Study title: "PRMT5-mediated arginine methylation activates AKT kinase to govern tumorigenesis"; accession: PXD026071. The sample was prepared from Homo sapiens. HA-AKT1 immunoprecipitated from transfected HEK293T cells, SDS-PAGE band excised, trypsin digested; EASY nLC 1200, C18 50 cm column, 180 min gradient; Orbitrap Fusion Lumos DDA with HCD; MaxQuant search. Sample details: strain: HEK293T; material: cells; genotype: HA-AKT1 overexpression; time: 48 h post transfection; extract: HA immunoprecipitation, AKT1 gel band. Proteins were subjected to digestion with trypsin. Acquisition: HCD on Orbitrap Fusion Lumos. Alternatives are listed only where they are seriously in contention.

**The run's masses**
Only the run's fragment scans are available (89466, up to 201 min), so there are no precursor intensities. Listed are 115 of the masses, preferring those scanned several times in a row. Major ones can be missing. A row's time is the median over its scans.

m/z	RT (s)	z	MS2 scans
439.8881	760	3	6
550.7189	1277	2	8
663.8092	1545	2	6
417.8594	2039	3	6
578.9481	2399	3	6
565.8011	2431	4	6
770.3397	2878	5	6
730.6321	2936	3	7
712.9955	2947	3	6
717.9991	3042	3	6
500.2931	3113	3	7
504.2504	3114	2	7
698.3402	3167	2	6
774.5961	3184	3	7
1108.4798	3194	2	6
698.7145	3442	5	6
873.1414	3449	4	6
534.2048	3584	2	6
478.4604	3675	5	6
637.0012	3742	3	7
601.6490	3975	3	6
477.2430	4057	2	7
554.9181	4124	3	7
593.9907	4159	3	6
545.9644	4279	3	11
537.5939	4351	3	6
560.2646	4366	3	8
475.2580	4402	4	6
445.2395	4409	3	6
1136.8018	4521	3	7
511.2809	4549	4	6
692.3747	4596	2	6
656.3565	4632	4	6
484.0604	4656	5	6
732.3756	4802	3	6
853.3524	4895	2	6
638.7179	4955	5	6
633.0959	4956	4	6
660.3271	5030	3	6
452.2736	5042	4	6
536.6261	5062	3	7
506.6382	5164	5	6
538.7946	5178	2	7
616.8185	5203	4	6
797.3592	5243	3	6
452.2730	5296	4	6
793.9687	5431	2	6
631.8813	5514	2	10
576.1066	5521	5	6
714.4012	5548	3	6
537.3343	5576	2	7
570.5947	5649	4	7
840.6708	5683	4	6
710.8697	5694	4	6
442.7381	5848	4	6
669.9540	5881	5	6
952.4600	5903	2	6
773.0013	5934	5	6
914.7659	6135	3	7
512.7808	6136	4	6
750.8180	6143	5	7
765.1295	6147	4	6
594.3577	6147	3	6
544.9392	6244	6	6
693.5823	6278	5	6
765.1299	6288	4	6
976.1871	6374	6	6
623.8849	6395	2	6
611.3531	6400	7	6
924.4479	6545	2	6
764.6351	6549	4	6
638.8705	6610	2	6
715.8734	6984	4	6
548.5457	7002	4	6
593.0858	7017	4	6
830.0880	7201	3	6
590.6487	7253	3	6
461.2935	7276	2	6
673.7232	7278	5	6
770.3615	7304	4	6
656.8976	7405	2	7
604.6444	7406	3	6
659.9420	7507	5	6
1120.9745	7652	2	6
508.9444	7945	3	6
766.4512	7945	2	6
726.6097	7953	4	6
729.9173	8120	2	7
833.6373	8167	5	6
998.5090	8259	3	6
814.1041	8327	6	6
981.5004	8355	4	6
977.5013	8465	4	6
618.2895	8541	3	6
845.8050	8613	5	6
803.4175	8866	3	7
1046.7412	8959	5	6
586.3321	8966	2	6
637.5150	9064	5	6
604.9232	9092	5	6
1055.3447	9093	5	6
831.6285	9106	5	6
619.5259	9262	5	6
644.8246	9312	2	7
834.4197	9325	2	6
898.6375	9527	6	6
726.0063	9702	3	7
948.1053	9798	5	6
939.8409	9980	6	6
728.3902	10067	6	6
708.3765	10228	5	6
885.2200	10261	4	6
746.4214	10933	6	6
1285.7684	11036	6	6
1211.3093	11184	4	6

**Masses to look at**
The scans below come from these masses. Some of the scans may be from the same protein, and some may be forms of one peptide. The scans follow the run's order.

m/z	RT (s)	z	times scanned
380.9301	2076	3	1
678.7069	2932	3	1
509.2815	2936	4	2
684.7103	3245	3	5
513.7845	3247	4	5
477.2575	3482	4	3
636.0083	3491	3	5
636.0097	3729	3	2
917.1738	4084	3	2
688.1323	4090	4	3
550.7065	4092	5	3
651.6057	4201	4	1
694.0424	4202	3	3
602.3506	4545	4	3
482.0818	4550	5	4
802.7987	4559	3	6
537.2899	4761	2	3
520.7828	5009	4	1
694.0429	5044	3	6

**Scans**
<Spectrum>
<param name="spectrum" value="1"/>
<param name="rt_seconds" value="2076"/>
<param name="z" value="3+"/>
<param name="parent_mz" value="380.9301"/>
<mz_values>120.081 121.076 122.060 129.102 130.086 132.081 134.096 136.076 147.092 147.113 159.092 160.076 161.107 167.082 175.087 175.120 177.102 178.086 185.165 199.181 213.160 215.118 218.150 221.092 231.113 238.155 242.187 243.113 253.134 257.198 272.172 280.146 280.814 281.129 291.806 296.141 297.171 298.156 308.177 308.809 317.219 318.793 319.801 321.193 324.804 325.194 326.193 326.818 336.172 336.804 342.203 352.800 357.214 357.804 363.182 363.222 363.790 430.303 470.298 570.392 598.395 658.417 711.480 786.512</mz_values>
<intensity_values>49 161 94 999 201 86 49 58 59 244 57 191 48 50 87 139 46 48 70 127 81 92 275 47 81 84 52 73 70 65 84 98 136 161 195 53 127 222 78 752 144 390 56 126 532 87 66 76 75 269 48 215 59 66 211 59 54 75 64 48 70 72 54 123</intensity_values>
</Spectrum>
Ions assigned:
y1-H2O	129.10
y2	218.15
y1	147.11
y1-NH3	130.09
y3	317.22
a2	199.18
y7	786.51
y4	430.30
y6	658.42
b6	711.48
b4^2	242.19
Best match: ILKKEVIVAK - 95%

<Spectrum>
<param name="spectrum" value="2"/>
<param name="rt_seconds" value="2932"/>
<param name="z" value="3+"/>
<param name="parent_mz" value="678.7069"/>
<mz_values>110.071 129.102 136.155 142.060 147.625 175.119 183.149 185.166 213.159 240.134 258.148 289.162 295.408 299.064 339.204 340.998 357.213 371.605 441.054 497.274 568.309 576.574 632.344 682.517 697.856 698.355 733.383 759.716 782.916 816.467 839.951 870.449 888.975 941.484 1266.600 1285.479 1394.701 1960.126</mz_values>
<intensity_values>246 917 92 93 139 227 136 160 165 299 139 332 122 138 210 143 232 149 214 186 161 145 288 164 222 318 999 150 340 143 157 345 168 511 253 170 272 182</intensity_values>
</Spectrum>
Ions assigned:
y6	733.38
y8	941.48
y7	870.45
y14^2	782.92
y2	289.16
y12^2 M+1	698.36
b2-H2O	240.13
y5	632.34
y12	1394.70
y11	1266.60
imm H	110.07
b3	357.21
y1	175.12
y12^2	697.86
b3-H2O	339.20
y16^2	888.98
VI internal	213.16
VI-CO internal	185.17
b2	258.15
Best match: KEVIVAKD(-18.01)EVAHTLTENR - 80%; KEVIVAKDE(-18.01)VAHTLTENR - 5%

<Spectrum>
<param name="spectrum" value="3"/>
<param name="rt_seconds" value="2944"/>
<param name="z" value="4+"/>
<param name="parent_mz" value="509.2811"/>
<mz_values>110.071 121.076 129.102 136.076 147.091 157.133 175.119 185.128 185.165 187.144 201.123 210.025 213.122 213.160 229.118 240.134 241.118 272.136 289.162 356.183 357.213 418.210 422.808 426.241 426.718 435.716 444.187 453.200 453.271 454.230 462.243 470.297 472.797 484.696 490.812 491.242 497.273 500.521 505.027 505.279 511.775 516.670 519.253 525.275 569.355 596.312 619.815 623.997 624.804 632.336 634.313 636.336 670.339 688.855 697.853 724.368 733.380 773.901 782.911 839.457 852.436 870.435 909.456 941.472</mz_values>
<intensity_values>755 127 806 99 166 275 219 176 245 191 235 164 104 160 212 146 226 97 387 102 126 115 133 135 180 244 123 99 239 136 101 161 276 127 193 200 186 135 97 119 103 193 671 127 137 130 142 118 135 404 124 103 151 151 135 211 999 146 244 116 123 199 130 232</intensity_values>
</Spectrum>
Ions assigned: none made
Best match: not identified

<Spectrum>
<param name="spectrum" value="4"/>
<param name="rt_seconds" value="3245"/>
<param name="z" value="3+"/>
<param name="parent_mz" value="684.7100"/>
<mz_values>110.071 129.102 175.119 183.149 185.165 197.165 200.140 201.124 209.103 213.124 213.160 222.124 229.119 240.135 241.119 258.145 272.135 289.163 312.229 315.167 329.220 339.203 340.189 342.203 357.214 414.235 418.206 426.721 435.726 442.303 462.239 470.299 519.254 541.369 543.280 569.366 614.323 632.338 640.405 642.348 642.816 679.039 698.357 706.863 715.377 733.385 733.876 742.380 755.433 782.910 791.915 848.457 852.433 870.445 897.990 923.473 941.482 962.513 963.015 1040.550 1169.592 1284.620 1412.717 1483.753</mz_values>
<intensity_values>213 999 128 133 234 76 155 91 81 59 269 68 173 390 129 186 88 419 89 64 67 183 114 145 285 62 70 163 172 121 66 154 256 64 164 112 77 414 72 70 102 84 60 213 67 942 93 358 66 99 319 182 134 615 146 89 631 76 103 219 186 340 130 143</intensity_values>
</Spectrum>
Ions assigned:
y6	733.39
y8	941.48
y7	870.45
y2	289.16
y5	632.34
b2-H2O	240.14
y13^2	742.38
y11	1284.62
y14^2	791.92
b3	357.21
VI internal	213.16
y4	519.25
VI-CO internal	185.17
y9	1040.55
y12^2	706.86
imm H	110.07
b2	258.15
y10	1169.59
b3-H2O	339.20
y15^2	848.46
EV internal	229.12
y7^2	435.73
y7-H2O^2	426.72
AK internal	200.14
b4	470.30
y16^2	897.99
EVI internal	342.20
y13	1483.75
y7-H2O	852.43
y12	1412.72
b2-NH3	241.12
y1	175.12
a4	442.30
b3-NH3	340.19
b5	569.37
y17^2 M+1	963.02
y11^2	642.82
y14-H2O^2	782.91
EV-CO internal	201.12
VIV internal	312.23
y8-H2O	923.47
y2-NH3	272.14
parent-NH3^3	679.04
AH internal	209.10
y5-H2O	614.32
y17^2	962.51
b6	640.41
y3	418.21
y6-H2O	715.38
a3	329.22
y8-H2O^2	462.24
AKD internal	315.17
a5	541.37
VAKD internal	414.24
Best match: KEVIVAKDEVAHTLTENR - 99%

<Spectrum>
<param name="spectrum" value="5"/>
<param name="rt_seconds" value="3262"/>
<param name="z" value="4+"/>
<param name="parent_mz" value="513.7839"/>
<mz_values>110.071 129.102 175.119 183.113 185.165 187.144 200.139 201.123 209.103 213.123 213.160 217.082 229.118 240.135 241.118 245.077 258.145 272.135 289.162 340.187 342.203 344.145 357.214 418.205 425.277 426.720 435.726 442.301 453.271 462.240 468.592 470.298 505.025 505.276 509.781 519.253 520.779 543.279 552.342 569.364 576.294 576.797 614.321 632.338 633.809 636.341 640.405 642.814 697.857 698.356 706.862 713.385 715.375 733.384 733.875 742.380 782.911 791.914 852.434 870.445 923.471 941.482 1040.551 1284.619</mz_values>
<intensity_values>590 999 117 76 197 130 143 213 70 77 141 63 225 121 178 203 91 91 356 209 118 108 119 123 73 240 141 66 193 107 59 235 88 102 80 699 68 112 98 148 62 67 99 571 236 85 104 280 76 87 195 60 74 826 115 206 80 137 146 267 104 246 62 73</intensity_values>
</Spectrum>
The same neutral mass as scan 4, at another charge and at about the same time. The peaks in common include that scan's y7^2, y8, y9, y11, y11^2, y12^2, y13^2 and y14^2.
Ions assigned:
y6	733.38
y4	519.25
imm H	110.07
y5	632.34
y2	289.16
y11^2	642.81
y7	870.45
y8	941.48
y7-H2O^2	426.72
y11-H2O^2	633.81
b4	470.30
EV internal	229.12
EV-CO internal	201.12
b3-NH3	340.19
y13^2	742.38
DE internal	245.08
VI-CO internal	185.17
y12^2	706.86
b4-NH3	453.27
b2-NH3	241.12
b5	569.36
y7-H2O	852.43
AK internal	200.14
y7^2	435.73
VI internal	213.16
y14^2	791.91
y3	418.21
b2-H2O	240.14
b3	357.21
EVI internal	342.20
y1	175.12
DEV internal	344.15
y8-H2O^2	462.24
b6	640.41
y8-H2O	923.47
y5-H2O	614.32
b5-NH3	552.34
y2-NH3	272.14
b2	258.15
y12-H2O^2 M+1	698.36
y14-H2O^2	782.91
y12-H2O^2	697.86
y6-H2O	715.38
y11	1284.62
AH internal	209.10
y9^2	520.78
y10-H2O^2 M+1	576.80
a4	442.30
DE-CO internal	217.08
y9	1040.55
y10-H2O^2	576.29
Best match: KEVIVAKDEVAHTLTENR - 99%

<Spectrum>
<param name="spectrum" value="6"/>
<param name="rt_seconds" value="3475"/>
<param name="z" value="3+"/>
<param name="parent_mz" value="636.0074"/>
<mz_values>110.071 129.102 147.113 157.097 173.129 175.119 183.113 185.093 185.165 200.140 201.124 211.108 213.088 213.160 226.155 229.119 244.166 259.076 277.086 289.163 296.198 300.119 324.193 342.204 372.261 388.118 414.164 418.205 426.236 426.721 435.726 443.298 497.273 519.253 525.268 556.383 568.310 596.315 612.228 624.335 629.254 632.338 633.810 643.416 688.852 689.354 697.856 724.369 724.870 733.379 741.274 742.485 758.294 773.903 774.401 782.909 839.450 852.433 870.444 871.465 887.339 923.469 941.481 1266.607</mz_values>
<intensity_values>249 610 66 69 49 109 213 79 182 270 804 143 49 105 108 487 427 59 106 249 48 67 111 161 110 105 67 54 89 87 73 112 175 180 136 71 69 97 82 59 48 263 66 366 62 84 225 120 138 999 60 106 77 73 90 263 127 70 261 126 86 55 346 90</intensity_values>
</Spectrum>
Against scan 5, this peptide measures about 146.11 Da lighter. Shared peaks include that scan's y2, y3, y4, y5, y6, y7, y7^2 and y8. Moved by the same mass, divided by the ion's charge: scan 5's y12^2 to 633.81 (y11^2 here).
Ions assigned:
y6	733.38
a2	201.12
b2	229.12
y8	941.48
AK internal	200.14
y5	632.34
y14^2	782.91
y7	870.44
imm H	110.07
y2	289.16
y12^2	697.86
VI-CO internal	185.17
y4	519.25
b3	342.20
b2-H2O	211.11
y13-H2O^2 M+1	724.87
y15^2	839.45
y13-H2O^2	724.37
b3-H2O	324.19
y1	175.12
VI internal	213.16
y11	1266.61
y14-NH3^2	774.40
y7-H2O^2	426.72
y12-H2O^2 M+1	689.35
y14-H2O^2	773.90
y7^2	435.73
y7-H2O	852.43
y11^2	633.81
y12-H2O^2	688.85
y8-H2O	923.47
y3	418.21
Best match: EVIVAKD(-18.01)EVAHTLTENR - 80%; EVIVAKDE(-18.01)VAHTLTENR - 5%

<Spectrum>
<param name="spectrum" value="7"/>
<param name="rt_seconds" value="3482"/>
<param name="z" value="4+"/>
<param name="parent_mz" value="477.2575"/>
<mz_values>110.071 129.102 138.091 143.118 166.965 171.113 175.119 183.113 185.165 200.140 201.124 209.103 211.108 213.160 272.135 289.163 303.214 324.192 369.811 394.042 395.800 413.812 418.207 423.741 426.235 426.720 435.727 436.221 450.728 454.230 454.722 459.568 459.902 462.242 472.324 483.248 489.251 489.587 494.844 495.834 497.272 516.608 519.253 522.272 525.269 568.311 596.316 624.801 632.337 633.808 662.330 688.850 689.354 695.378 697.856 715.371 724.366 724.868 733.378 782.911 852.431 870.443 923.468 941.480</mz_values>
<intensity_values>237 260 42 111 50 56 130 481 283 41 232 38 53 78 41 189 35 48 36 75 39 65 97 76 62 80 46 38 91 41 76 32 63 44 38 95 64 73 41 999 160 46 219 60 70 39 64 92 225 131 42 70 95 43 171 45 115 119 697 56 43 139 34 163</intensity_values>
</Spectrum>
Ions assigned: none made
Best match: not identified

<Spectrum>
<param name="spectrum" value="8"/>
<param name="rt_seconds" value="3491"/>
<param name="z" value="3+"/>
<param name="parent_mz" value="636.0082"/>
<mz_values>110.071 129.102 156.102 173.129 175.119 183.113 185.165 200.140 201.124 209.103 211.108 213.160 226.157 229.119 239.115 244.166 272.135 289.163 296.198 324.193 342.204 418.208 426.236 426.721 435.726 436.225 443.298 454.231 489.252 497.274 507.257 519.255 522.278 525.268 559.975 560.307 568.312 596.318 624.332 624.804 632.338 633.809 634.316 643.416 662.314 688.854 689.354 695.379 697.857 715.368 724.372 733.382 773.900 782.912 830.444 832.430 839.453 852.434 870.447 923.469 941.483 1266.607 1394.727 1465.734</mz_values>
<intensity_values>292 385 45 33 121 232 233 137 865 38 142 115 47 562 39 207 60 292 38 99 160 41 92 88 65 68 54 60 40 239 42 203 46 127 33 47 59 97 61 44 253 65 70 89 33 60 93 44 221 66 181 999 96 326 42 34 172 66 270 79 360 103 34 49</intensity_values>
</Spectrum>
Ions assigned: none made
Best match: no confident match

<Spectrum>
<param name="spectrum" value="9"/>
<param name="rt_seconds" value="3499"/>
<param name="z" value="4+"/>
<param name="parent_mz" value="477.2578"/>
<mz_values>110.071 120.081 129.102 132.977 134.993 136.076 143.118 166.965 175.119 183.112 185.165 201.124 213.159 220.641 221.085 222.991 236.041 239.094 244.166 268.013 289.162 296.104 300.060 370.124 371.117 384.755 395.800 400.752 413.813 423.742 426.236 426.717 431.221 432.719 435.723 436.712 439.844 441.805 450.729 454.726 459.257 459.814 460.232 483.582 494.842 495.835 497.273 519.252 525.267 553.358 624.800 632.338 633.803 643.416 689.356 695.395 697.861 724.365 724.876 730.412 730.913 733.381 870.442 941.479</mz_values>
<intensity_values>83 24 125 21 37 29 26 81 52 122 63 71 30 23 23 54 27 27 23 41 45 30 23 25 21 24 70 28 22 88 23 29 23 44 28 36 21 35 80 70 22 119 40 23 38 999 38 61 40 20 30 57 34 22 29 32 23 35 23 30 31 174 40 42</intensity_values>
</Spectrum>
Compared with scan 5, this peptide measures about 146.10 Da lighter. The peaks in common include scan 5's y1, y2, y4, y5, y6, y7, y7^2 and y8. Moved by the same mass, divided by the ion's charge: scan 5's y12^2 to 633.80 (y11^2 here).
Ions assigned:
y6	733.38
imm H	110.07
a2	201.12
y4	519.25
y5	632.34
y1	175.12
y2	289.16
y8	941.48
y7	870.44
y13-H2O^2	724.37
y11^2	633.80
y11-H2O^2	624.80
y7-H2O^2	426.72
y7^2	435.72
y12^2	697.86
Best match: EVIVAKD(-18.01)EVAHTLTENR - 80%; EVIVAKDE(-18.01)VAHTLTENR - 5%

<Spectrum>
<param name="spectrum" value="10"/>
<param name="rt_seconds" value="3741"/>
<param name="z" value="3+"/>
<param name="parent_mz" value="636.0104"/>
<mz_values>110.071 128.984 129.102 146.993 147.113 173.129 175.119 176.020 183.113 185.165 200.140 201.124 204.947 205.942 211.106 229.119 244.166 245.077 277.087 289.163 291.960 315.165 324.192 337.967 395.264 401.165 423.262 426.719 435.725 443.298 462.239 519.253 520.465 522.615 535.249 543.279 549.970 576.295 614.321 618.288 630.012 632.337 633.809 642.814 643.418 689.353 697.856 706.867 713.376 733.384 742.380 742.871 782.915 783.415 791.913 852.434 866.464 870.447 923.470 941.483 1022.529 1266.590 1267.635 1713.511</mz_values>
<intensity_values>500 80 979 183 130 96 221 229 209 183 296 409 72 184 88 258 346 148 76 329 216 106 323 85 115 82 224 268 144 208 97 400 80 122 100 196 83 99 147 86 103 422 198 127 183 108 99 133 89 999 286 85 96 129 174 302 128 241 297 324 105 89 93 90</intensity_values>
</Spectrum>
Ions assigned: none made
Best match: no confident match

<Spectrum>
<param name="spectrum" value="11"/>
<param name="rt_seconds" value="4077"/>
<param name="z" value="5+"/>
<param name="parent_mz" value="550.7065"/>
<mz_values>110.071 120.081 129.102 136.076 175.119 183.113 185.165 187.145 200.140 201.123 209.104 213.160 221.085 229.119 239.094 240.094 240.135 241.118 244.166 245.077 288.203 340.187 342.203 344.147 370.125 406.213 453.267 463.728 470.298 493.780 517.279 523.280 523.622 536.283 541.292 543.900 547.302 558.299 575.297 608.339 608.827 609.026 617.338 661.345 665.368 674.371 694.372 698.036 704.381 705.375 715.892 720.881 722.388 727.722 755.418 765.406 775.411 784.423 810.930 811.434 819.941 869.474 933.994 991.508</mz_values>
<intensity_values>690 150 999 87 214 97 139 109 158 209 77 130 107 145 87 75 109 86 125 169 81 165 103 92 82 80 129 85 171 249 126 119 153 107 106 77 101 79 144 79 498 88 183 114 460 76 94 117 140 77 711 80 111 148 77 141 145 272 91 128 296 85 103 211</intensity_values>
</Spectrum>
Relative to scan 4, this peptide measures about 697.39 Da heavier. Shared peaks include that scan's b4 and y1. Shifted by that mass, divided by the ion's charge: scan 4's y7^2 to 784.42 (y13^2 here), y11^2 to 991.51 (y17^2 here).
Ions assigned:
y12^2	715.89
imm H	110.07
y10^2	608.83
y11^2	665.37
y14^2	819.94
y13^2	784.42
y8^2	493.78
y1	175.12
y17^2	991.51
EV-CO internal	201.12
y5	617.34
b4	470.30
DE internal	245.08
b3-NH3	340.19
AK internal	200.14
y19^3	727.72
y13-H2O^2	775.41
EV internal	229.12
VI-CO internal	185.17
VI internal	213.16
b4-NH3	453.27
y14-NH3^2	811.43
y13^3	523.28
y17^3	661.35
b2-H2O	240.14
EVI internal	342.20
y16^2	933.99
parent-NH3^5	547.30
DEV internal	344.15
y14-H2O^2	810.93
b2-NH3	241.12
y15^2	869.47
y10^3	406.21
y9^2	558.30
AH internal	209.10
Best match: KEVIVAKDEVAHTLTENRVLQNSR - 99%

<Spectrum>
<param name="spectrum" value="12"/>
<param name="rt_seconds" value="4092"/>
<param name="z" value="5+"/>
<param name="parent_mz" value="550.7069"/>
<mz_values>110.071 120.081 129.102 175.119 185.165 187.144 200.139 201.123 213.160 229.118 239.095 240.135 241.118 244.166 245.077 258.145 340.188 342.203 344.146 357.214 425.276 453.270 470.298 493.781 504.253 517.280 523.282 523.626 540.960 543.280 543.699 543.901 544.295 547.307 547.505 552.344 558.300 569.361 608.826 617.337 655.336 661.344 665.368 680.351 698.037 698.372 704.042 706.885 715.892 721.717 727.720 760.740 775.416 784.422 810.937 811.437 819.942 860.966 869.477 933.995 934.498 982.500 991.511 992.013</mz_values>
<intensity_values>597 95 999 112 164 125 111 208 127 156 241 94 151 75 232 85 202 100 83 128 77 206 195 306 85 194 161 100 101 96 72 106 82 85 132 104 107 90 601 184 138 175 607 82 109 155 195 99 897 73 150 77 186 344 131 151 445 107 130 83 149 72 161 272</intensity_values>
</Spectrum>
The same precursor as scan 11 and at about the same time. Recurring here: that scan's y13^2, y13^3, y14^2, y15^2, y16^2, y17^2, y17^3 and y19^3.
Ions assigned:
y12^2	715.89
y11^2	665.37
y10^2	608.83
imm H	110.07
y14^2	819.94
y13^2	784.42
y8^2	493.78
y17^2 M+1	992.01
DE internal	245.08
EV-CO internal	201.12
b4-NH3	453.27
b3-NH3	340.19
y18^3	704.04
b4	470.30
y13-H2O^2	775.42
y5	617.34
y17^3	661.34
VI-CO internal	185.17
y13^3	523.28
y17^2	991.51
EV internal	229.12
b2-NH3	241.12
y14-H2O^2 M+1	811.44
y19^3	727.72
y16^2 M+1	934.50
parent-NH3^5 M+1	547.51
y14-H2O^2	810.94
y15^2	869.48
b3	357.21
VI internal	213.16
y1	175.12
AK internal	200.14
y15-NH3^2	860.97
y9^2	558.30
b5-NH3	552.34
EVI internal	342.20
y12-H2O^2	706.89
b2-H2O	240.14
b5	569.36
parent-NH3^5	547.31
b2	258.15
y4	504.25
DEV internal	344.15
y16^2	934.00
y20^3	760.74
y17-H2O^2	982.50
Best match: KEVIVAKDEVAHTLTENRVLQNSR - 99%

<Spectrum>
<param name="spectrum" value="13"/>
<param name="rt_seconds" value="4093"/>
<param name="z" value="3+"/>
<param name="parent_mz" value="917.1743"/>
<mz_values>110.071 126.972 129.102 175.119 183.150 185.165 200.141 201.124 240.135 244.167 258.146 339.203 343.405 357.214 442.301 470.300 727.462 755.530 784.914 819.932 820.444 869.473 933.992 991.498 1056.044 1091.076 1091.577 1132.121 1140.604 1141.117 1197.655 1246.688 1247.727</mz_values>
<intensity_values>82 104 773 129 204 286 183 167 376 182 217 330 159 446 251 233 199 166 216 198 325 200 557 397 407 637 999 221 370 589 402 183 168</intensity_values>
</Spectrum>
Same neutral mass as scan 12, in a different charge state and at about the same time. Recurring here: that scan's b2, b3, b4, y1, y14^2, y15^2, y16^2 and y17^2.
Ions assigned:
y19^2 M+1	1091.58
y19^2	1091.08
y16^2	933.99
b3	357.21
y17^2	991.50
b2-H2O	240.14
y20^2	1140.60
b3-H2O	339.20
a4	442.30
b4	470.30
b2	258.15
y15^2	869.47
y14^2	819.93
AK internal	200.14
y22^2	1246.69
y1	175.12
imm H	110.07
Best match: KEVIVAKDEVAHTLTENRVLQNSR - 90%

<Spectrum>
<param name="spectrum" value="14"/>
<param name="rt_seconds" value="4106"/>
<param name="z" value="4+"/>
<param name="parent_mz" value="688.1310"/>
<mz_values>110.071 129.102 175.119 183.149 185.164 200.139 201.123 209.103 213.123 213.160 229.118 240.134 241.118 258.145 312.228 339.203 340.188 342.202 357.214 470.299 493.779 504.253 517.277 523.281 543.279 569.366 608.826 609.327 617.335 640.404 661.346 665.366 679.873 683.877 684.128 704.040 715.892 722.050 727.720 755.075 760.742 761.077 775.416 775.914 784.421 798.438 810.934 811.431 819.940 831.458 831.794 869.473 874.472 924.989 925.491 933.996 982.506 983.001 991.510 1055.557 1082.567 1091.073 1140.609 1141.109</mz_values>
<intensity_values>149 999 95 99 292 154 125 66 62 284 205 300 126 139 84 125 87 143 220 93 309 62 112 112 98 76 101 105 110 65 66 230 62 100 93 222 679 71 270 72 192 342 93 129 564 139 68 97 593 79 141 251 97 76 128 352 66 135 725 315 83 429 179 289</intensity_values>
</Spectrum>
Same neutral mass as scan 11, at another charge and at about the same time. Recurring here: scan 11's y13^2, y13^3, y14^2, y15^2, y16^2, y17^2, y17^3 and y19^3.
Ions assigned:
y17^2	991.51
y12^2	715.89
y14^2	819.94
y13^2	784.42
y19^2	1091.07
y16^2	934.00
y20^3 M+1	761.08
y18^2	1055.56
y8^2	493.78
b2-H2O	240.13
VI-CO internal	185.16
y20^2 M+1	1141.11
VI internal	213.16
y19^3	727.72
y15^2	869.47
y11^2	665.37
y18^3	704.04
b3	357.21
EV internal	229.12
y20^3	760.74
y20^2	1140.61
AK internal	200.14
imm H	110.07
EVI internal	342.20
y22^3 M+1	831.79
y21^3	798.44
b2	258.15
y17-NH3^2	983.00
y13-NH3^2	775.91
y16-H2O^2 M+1	925.49
b2-NH3	241.12
b3-H2O	339.20
EV-CO internal	201.12
y13^3	523.28
y5	617.34
y10^2 M+1	609.33
y10^2	608.83
parent-NH3^4	683.88
y14-NH3^2	811.43
y23^3	874.47
y1	175.12
y13-H2O^2	775.42
b4	470.30
parent-NH3^4 M+1	684.13
b3-NH3	340.19
VIV internal	312.23
y19-NH3^2	1082.57
y22^3	831.46
y16-H2O^2	924.99
b5	569.37
y14-H2O^2	810.93
AH internal	209.10
y17^3	661.35
y17-H2O^2	982.51
b6	640.40
y4	504.25
Best match: KEVIVAKDEVAHTLTENRVLQNSR - 99%

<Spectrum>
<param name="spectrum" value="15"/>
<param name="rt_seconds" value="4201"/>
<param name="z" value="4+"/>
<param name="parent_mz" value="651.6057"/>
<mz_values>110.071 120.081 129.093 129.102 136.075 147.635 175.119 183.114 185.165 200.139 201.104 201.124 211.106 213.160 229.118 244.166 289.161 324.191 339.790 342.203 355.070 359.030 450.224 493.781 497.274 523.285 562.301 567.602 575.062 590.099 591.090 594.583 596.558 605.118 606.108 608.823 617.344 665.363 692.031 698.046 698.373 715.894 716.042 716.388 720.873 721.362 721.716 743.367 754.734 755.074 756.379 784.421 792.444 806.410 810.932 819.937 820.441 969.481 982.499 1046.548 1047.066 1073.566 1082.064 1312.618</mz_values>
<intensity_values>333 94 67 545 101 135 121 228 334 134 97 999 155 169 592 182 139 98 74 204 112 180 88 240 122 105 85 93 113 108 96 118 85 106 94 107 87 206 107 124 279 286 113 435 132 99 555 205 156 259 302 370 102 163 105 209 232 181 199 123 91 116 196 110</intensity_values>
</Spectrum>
Relative to scan 14, this peptide measures about 146.10 Da lighter. Recurring here: scan 14's y5, y8^2, y10^2, y11^2, y12^2, y13^2, y13^3 and y14^2. Shifted by that mass, divided by the ion's charge: that scan's y18^2 to 982.50 (y17^2 here).
Ions assigned:
a2	201.12
b2	229.12
y19^3	721.72
y13^2	784.42
VI-CO internal	185.17
imm H	110.07
y12^2	715.89
y20^3 M+1	755.07
y8^2	493.78
y14^2 M+1	820.44
y14^2	819.94
y11^2	665.36
b3	342.20
y17^2	982.50
y19^2	1082.06
VI internal	213.16
y20^3	754.73
b2-H2O	211.11
AK internal	200.14
y18^3	698.05
y18^2	1046.55
y1	175.12
y19-NH3^2	1073.57
y10^2	608.82
y14-H2O^2	810.93
y13^3	523.29
y21^3	792.44
b3-H2O	324.19
y5	617.34
Best match: EVIVAKD(-18.01)EVAHTLTENRVLQNSR - 80%; EVIVAKDE(-18.01)VAHTLTENRVLQNSR - 5%

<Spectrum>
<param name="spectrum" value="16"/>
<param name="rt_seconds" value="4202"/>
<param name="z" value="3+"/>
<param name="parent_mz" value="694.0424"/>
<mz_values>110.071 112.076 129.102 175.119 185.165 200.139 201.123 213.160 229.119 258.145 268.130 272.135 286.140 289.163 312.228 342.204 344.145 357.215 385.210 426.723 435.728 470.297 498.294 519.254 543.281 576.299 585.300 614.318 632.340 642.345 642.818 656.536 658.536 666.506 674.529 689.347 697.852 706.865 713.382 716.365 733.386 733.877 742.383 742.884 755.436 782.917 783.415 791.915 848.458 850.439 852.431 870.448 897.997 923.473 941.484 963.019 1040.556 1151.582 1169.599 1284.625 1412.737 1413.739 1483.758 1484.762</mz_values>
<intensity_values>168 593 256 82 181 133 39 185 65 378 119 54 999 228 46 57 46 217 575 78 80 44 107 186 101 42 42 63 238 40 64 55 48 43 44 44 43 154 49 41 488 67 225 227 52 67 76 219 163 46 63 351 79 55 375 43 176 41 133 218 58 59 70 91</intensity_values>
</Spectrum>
Compared with scan 4, the neutral mass is about 28.00 Da heavier. The peaks in common include that scan's y11, y11^2, y12^2, y13, y13^2, y14^2, y15^2 and y16^2. Shifted by that mass: scan 4's b2 to 286.14, b3 to 385.21, b4 to 498.29.
Ions assigned:
b2	286.14
b3	385.21
y6	733.39
a2	258.15
y8	941.48
y7	870.45
a1	129.10
y5	632.34
y2	289.16
y13^2 M+1	742.88
y13^2	742.38
y14^2	791.92
y11	1284.63
a3	357.22
y4	519.25
VI internal	213.16
VI-CO internal	185.17
b9	1040.56
imm H	110.07
y15^2	848.46
y12^2	706.87
y10	1169.60
AK internal	200.14
b2-H2O	268.13
b4	498.29
y13 M+1	1484.76
y1	175.12
y7^2	435.73
y16^2	898.00
y7-H2O^2	426.72
y14-H2O^2 M+1	783.42
y13	1483.76
y14-H2O^2	782.92
y13-NH3^2	733.88
EV internal	229.12
y11^2	642.82
y7-H2O	852.43
EVI internal	342.20
y8-H2O	923.47
y2-NH3	272.14
VIV internal	312.23
DEV internal	344.15
a4	470.30
y12-H2O^2	697.85
y10^2	585.30
y10-H2O^2	576.30
y6-NH3	716.37
y10-H2O	1151.58
EV-CO internal	201.12
Best match: K(+27.99)EVIVAKDEVAHTLTENR - 75%; (+27.99)-KEVIVAKDEVAHTLTENR - 15%

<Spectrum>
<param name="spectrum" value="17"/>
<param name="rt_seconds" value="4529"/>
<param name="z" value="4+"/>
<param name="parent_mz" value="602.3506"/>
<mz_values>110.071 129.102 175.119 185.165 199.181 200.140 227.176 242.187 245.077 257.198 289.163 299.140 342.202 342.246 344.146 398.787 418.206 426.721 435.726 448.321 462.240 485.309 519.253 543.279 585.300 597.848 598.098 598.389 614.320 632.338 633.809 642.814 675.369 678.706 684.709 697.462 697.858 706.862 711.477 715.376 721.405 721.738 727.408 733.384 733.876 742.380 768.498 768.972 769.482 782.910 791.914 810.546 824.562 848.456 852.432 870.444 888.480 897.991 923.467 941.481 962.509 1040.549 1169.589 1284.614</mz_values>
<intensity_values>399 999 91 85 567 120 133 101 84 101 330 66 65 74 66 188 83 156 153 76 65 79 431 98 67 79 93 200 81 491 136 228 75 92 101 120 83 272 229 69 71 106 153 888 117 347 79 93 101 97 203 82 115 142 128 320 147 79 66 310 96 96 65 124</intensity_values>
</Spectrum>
Relative to scan 4, this peptide measures about 354.27 Da heavier. Shared peaks include scan 4's y11, y11^2, y12^2, y13^2, y14^2, y15^2, y16^2 and y17^2. Moved by the same mass: that scan's b3 to 711.48 (b6 here), b4 to 824.56 (b7 here).
Ions assigned:
y6	733.38
a2	199.18
y5	632.34
y4	519.25
imm H	110.07
y13^2	742.38
y2	289.16
y7	870.44
y8	941.48
y12^2	706.86
b6	711.48
y11^2	642.81
y14^2	791.91
y7-H2O^2	426.72
y7^2	435.73
y19^3	727.41
y15^2	848.46
y11-H2O^2	633.81
b2	227.18
y7-H2O	852.43
y11	1284.61
AK internal	200.14
b7	824.56
y18^3	684.71
KK internal	257.20
b4^2	242.19
y14-H2O^2	782.91
y9	1040.55
y17^2	962.51
b14^2	768.97
parent-NH3^4	598.10
y1	175.12
DE internal	245.08
y3	418.21
y12-H2O^2	697.86
parent-H2O^4	597.85
KKEV internal	485.31
y16^2	897.99
y6-H2O	715.38
y10^2	585.30
DEV internal	344.15
y8-H2O	923.47
EVI internal	342.20
y10	1169.59
y8-H2O^2	462.24
Best match: ILKKEVIVAKDEVAHTLTENR - 99%

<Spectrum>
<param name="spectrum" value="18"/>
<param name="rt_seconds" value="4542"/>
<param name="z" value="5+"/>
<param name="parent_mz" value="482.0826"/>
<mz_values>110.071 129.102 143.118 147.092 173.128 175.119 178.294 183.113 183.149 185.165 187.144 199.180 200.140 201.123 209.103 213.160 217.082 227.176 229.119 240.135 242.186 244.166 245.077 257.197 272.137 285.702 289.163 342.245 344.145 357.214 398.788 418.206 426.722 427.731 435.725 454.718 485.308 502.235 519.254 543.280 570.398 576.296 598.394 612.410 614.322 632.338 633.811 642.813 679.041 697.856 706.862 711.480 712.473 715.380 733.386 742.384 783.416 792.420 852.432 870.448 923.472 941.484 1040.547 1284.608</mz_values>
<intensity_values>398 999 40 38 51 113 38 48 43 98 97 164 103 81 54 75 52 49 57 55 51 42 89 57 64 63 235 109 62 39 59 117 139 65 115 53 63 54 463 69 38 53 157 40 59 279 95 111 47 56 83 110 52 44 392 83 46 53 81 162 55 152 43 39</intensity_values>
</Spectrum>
Same neutral mass as scan 17, at another charge and at about the same time. Shared peaks include that scan's y7, y7^2, y8, y9, y11, y11^2, y12^2 and y13^2.
Ions assigned:
y4	519.25
imm H	110.07
y6	733.39
y5	632.34
y2	289.16
a2	199.18
y7	870.45
y8	941.48
y7-H2O^2	426.72
y3	418.21
y7^2	435.73
y1	175.12
y11^2	642.81
b6	711.48
AK internal	200.14
VI-CO internal	185.17
y11-H2O^2	633.81
DE internal	245.08
y13^2	742.38
y12^2	706.86
EV-CO internal	201.12
y7-H2O	852.43
VI internal	213.16
y2-NH3	272.14
KKEV internal	485.31
DEV internal	344.15
y5-H2O	614.32
EV internal	229.12
KK internal	257.20
y12-H2O^2	697.86
y8-H2O	923.47
AH internal	209.10
y10-H2O^2	576.30
DE-CO internal	217.08
b4^2	242.19
b2	227.18
y6-H2O	715.38
y9	1040.55
b5	612.41
y11	1284.61
KEV internal	357.21
Best match: ILKKEVIVAKDEVAHTLTENR - 99%

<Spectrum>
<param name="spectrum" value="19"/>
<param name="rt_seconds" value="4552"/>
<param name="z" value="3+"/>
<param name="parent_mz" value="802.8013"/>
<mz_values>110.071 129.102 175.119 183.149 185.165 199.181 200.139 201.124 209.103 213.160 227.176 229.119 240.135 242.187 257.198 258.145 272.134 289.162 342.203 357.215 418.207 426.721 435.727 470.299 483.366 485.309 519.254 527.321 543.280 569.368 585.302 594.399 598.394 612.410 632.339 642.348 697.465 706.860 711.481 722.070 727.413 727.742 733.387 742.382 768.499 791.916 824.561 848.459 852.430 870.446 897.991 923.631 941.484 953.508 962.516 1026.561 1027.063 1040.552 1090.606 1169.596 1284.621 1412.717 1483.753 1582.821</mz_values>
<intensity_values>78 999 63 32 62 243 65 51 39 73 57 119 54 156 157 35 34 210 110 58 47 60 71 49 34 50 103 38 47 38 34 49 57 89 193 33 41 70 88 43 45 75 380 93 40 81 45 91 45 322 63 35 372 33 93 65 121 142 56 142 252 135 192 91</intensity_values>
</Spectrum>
The same neutral mass as scan 18, at another charge and at about the same time. The peaks in common include scan 18's y6, y7, y7^2, y8, y9, y11, y12^2 and y13^2.
Ions assigned:
y6	733.39
y8	941.48
y7	870.45
y11	1284.62
a2	199.18
y2	289.16
y5	632.34
y13	1483.75
KK internal	257.20
b4^2	242.19
y9	1040.55
y10	1169.60
y12	1412.72
y18^2 M+1	1027.06
EV internal	229.12
EVI internal	342.20
y4	519.25
y17^2	962.52
y13^2	742.38
y15^2	848.46
y14	1582.82
b5	612.41
b6	711.48
y14^2	791.92
imm H	110.07
y19^3 M+1	727.74
VI internal	213.16
y7^2	435.73
y12^2	706.86
y18^2	1026.56
AK internal	200.14
y1	175.12
y16^2	897.99
VI-CO internal	185.17
y7-H2O^2	426.72
KEV internal	357.22
b2	227.18
y19^2	1090.61
KE-H2O internal	240.14
EV-CO internal	201.12
KKEV internal	485.31
KEVI internal	470.30
b5-H2O	594.40
y3	418.21
b7	824.56
y7-H2O	852.43
y19^3	727.41
AH internal	209.10
b8	923.63
KE internal	258.15
y2-NH3	272.13
b4	483.37
y10^2	585.30
y17-H2O^2	953.51
Best match: ILKKEVIVAKDEVAHTLTENR - 99%

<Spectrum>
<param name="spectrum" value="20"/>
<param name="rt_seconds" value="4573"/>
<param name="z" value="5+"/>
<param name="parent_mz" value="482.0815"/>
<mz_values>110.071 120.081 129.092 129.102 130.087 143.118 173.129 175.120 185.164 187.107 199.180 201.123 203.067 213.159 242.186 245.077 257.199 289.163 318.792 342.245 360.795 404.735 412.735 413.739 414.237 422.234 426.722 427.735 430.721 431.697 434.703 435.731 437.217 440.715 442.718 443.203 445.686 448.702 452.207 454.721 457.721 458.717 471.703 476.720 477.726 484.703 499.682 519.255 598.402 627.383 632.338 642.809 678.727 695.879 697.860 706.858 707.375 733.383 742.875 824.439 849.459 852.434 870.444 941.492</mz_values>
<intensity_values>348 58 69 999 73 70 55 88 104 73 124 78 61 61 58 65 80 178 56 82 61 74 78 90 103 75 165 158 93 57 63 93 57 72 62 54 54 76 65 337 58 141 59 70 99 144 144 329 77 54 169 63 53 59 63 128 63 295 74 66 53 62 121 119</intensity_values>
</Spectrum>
Same neutral mass as scan 17, at another charge. Shared peaks include that scan's y4, y5, y6, y7, y7^2, y8, y11^2 and y12^2.
Ions assigned:
imm H	110.07
y4	519.26
y6	733.38
y2	289.16
y5	632.34
y7-H2O^2	426.72
y12^2	706.86
a2	199.18
y7	870.44
y8	941.49
VAKD internal	414.24
y7^2	435.73
y1	175.12
y12-H2O^2	697.86
y11^2	642.81
y7-H2O	852.43
b4^2	242.19
EVAH internal	437.22
Best match: ILKKEVIVAKDEVAHTLTENR - 99%

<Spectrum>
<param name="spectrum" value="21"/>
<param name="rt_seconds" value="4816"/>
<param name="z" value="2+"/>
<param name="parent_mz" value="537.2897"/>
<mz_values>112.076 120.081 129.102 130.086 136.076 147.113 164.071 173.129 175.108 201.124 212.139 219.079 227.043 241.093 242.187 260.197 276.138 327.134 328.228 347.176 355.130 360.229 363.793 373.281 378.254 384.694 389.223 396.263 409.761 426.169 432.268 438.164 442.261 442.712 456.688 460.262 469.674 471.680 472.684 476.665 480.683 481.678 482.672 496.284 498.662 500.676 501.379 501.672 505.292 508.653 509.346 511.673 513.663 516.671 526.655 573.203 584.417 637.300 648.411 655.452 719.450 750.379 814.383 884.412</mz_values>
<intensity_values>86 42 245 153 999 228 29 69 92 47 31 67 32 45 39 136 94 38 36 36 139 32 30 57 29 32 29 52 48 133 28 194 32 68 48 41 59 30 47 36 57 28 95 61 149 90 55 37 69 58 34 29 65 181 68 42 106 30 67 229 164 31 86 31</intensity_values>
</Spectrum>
Ions assigned:
imm Y	136.08
y1-H2O	129.10
y6-CH4SO	655.45
y1	147.11
y6	719.45
y1-NH3	130.09
b2	355.13
y2	260.20
b3	426.17
y5-CH4SO	584.42
M(+15.99)K internal	276.14
b6	814.38
parent-CH4SO^2	505.29
y5	648.41
AM(+15.99) internal	219.08
y3	373.28
y4	501.38
b4	573.20
AM(+15.99)KI internal	460.26
y2-H2O	242.19
a2	327.13
AM(+15.99)K internal	347.18
y6-CH4SO^2	328.23
y6^2	360.23
b6-CH4SO	750.38
b5-CH4SO	637.30
M(+15.99)KI internal	389.22
a1	164.07
Best match: (+27.99)-YYAM(+15.99)KILK - 85%

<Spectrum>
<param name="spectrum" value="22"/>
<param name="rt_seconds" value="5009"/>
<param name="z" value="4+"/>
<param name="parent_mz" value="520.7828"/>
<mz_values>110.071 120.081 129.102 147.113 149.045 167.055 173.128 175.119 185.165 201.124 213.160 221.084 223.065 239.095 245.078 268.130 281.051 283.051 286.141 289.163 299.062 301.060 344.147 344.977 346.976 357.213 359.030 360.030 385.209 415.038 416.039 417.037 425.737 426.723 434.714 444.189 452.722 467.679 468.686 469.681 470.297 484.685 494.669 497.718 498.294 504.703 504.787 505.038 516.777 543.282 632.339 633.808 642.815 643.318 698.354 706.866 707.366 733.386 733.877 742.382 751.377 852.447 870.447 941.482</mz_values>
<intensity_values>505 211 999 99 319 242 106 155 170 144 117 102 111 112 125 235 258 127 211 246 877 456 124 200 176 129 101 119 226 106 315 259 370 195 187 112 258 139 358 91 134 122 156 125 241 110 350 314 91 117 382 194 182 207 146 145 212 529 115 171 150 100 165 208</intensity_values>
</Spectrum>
Ions assigned:
a1	129.10
y6	733.39
imm H	110.07
y5	632.34
y2	289.16
b4	498.29
b2-H2O	268.13
b3	385.21
y12^2 M+1	707.37
b2	286.14
y8	941.48
y11^2 M+1	643.32
y7-H2O^2	426.72
y11-H2O^2	633.81
y11^2	642.82
y13^2	742.38
y7	870.45
y1	175.12
y12-NH3^2	698.35
y12^2	706.87
a4	470.30
a3	357.21
DEV internal	344.15
Best match: K(+27.99)EVIVAKDEVAHTLTENR - 40%; (+27.99)-KEVIVAKDEVAHTLTENR - 25%

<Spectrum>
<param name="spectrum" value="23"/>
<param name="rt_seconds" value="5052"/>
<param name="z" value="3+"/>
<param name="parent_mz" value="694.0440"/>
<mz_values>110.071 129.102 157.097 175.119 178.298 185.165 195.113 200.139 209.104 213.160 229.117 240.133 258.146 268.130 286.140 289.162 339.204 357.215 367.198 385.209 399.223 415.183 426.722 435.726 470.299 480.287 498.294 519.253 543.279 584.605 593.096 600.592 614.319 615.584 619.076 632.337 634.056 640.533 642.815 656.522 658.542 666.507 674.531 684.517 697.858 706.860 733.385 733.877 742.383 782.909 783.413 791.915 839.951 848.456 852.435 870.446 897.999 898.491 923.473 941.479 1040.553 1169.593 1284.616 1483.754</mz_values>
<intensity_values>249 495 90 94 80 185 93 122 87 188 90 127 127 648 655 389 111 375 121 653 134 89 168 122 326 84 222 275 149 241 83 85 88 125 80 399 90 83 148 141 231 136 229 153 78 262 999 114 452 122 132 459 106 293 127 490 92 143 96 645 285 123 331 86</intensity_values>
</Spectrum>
Against scan 4, this peptide measures about 28.00 Da heavier. Recurring here: that scan's y11, y11^2, y12^2, y13, y13^2, y14^2, y15^2 and y16^2. Shifted by that mass: scan 4's b2 to 286.14, b3 to 385.21, b4 to 498.29.
Ions assigned:
y6	733.39
b2	286.14
b3	385.21
b2-H2O	268.13
y8	941.48
a1	129.10
y7	870.45
y14^2	791.92
y13^2	742.38
y5	632.34
y2	289.16
a3	357.22
y11	1284.62
a4	470.30
y15^2	848.46
parent^2	1040.55
y4	519.25
y12^2	706.86
imm H	110.07
b4	498.29
VI internal	213.16
VI-CO internal	185.17
y7-H2O^2	426.72
y11^2	642.82
y14-H2O^2 M+1	783.41
y7-H2O	852.44
a2	258.15
y10	1169.59
AK internal	200.14
y7^2	435.73
y14-H2O^2	782.91
y6^2	367.20
y15-NH3^2	839.95
y8-H2O	923.47
y1	175.12
y16^2	898.00
EV internal	229.12
b1	157.10
DEVA internal	415.18
AH internal	209.10
y13	1483.75
b4-H2O	480.29
y12-H2O^2	697.86
Best match: (+27.99)-KEVIVAKDEVAHTLTENR - 70%; K(+27.99)EVIVAKDEVAHTLTENR - 20%

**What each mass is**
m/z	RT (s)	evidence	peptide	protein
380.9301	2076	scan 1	ILKKEVIVAK	AKT1
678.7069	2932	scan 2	KEVIVAKD(-18.01)EVAHTLTENR (site uncertain)	AKT1
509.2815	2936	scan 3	no label	-
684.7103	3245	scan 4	KEVIVAKDEVAHTLTENR	AKT1
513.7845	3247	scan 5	KEVIVAKDEVAHTLTENR	AKT1
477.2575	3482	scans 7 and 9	EVIVAKD(-18.01)EVAHTLTENR (site uncertain)	AKT1
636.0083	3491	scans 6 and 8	EVIVAKD(-18.01)EVAHTLTENR (site uncertain)	AKT1
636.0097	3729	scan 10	no label	-
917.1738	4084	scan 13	KEVIVAKDEVAHTLTENRVLQNSR	AKT1
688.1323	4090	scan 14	KEVIVAKDEVAHTLTENRVLQNSR	AKT1
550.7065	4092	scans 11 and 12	KEVIVAKDEVAHTLTENRVLQNSR	AKT1
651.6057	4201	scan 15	EVIVAKD(-18.01)EVAHTLTENRVLQNSR (site uncertain)	AKT1
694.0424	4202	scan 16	K(+27.99)EVIVAKDEVAHTLTENR (site uncertain)	AKT1
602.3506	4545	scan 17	ILKKEVIVAKDEVAHTLTENR	AKT1
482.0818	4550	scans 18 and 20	ILKKEVIVAKDEVAHTLTENR	AKT1
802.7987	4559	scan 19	ILKKEVIVAKDEVAHTLTENR	AKT1
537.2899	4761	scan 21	(+27.99)-YYAM(+15.99)KILK	AKT1 (or a close relative)
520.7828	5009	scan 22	K(+27.99)EVIVAKDEVAHTLTENR (only a guess)	AKT1, if the peptide is right
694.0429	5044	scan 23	(+27.99)-KEVIVAKDEVAHTLTENR (site uncertain)	AKT1

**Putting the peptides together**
- Scans 1, 2, 4, 5, 6, 9, 11, 12, 13, 14, 15, 16, 17, 18, 19, 20, 21 and 23: 7 peptides of RAC-alpha serine/threonine-protein kinase (AKT1, P31749). These scans cover residues 175-206 of its 480 residues. 1 of the peptides could also come from a close relative. Scan 22 may belong here too.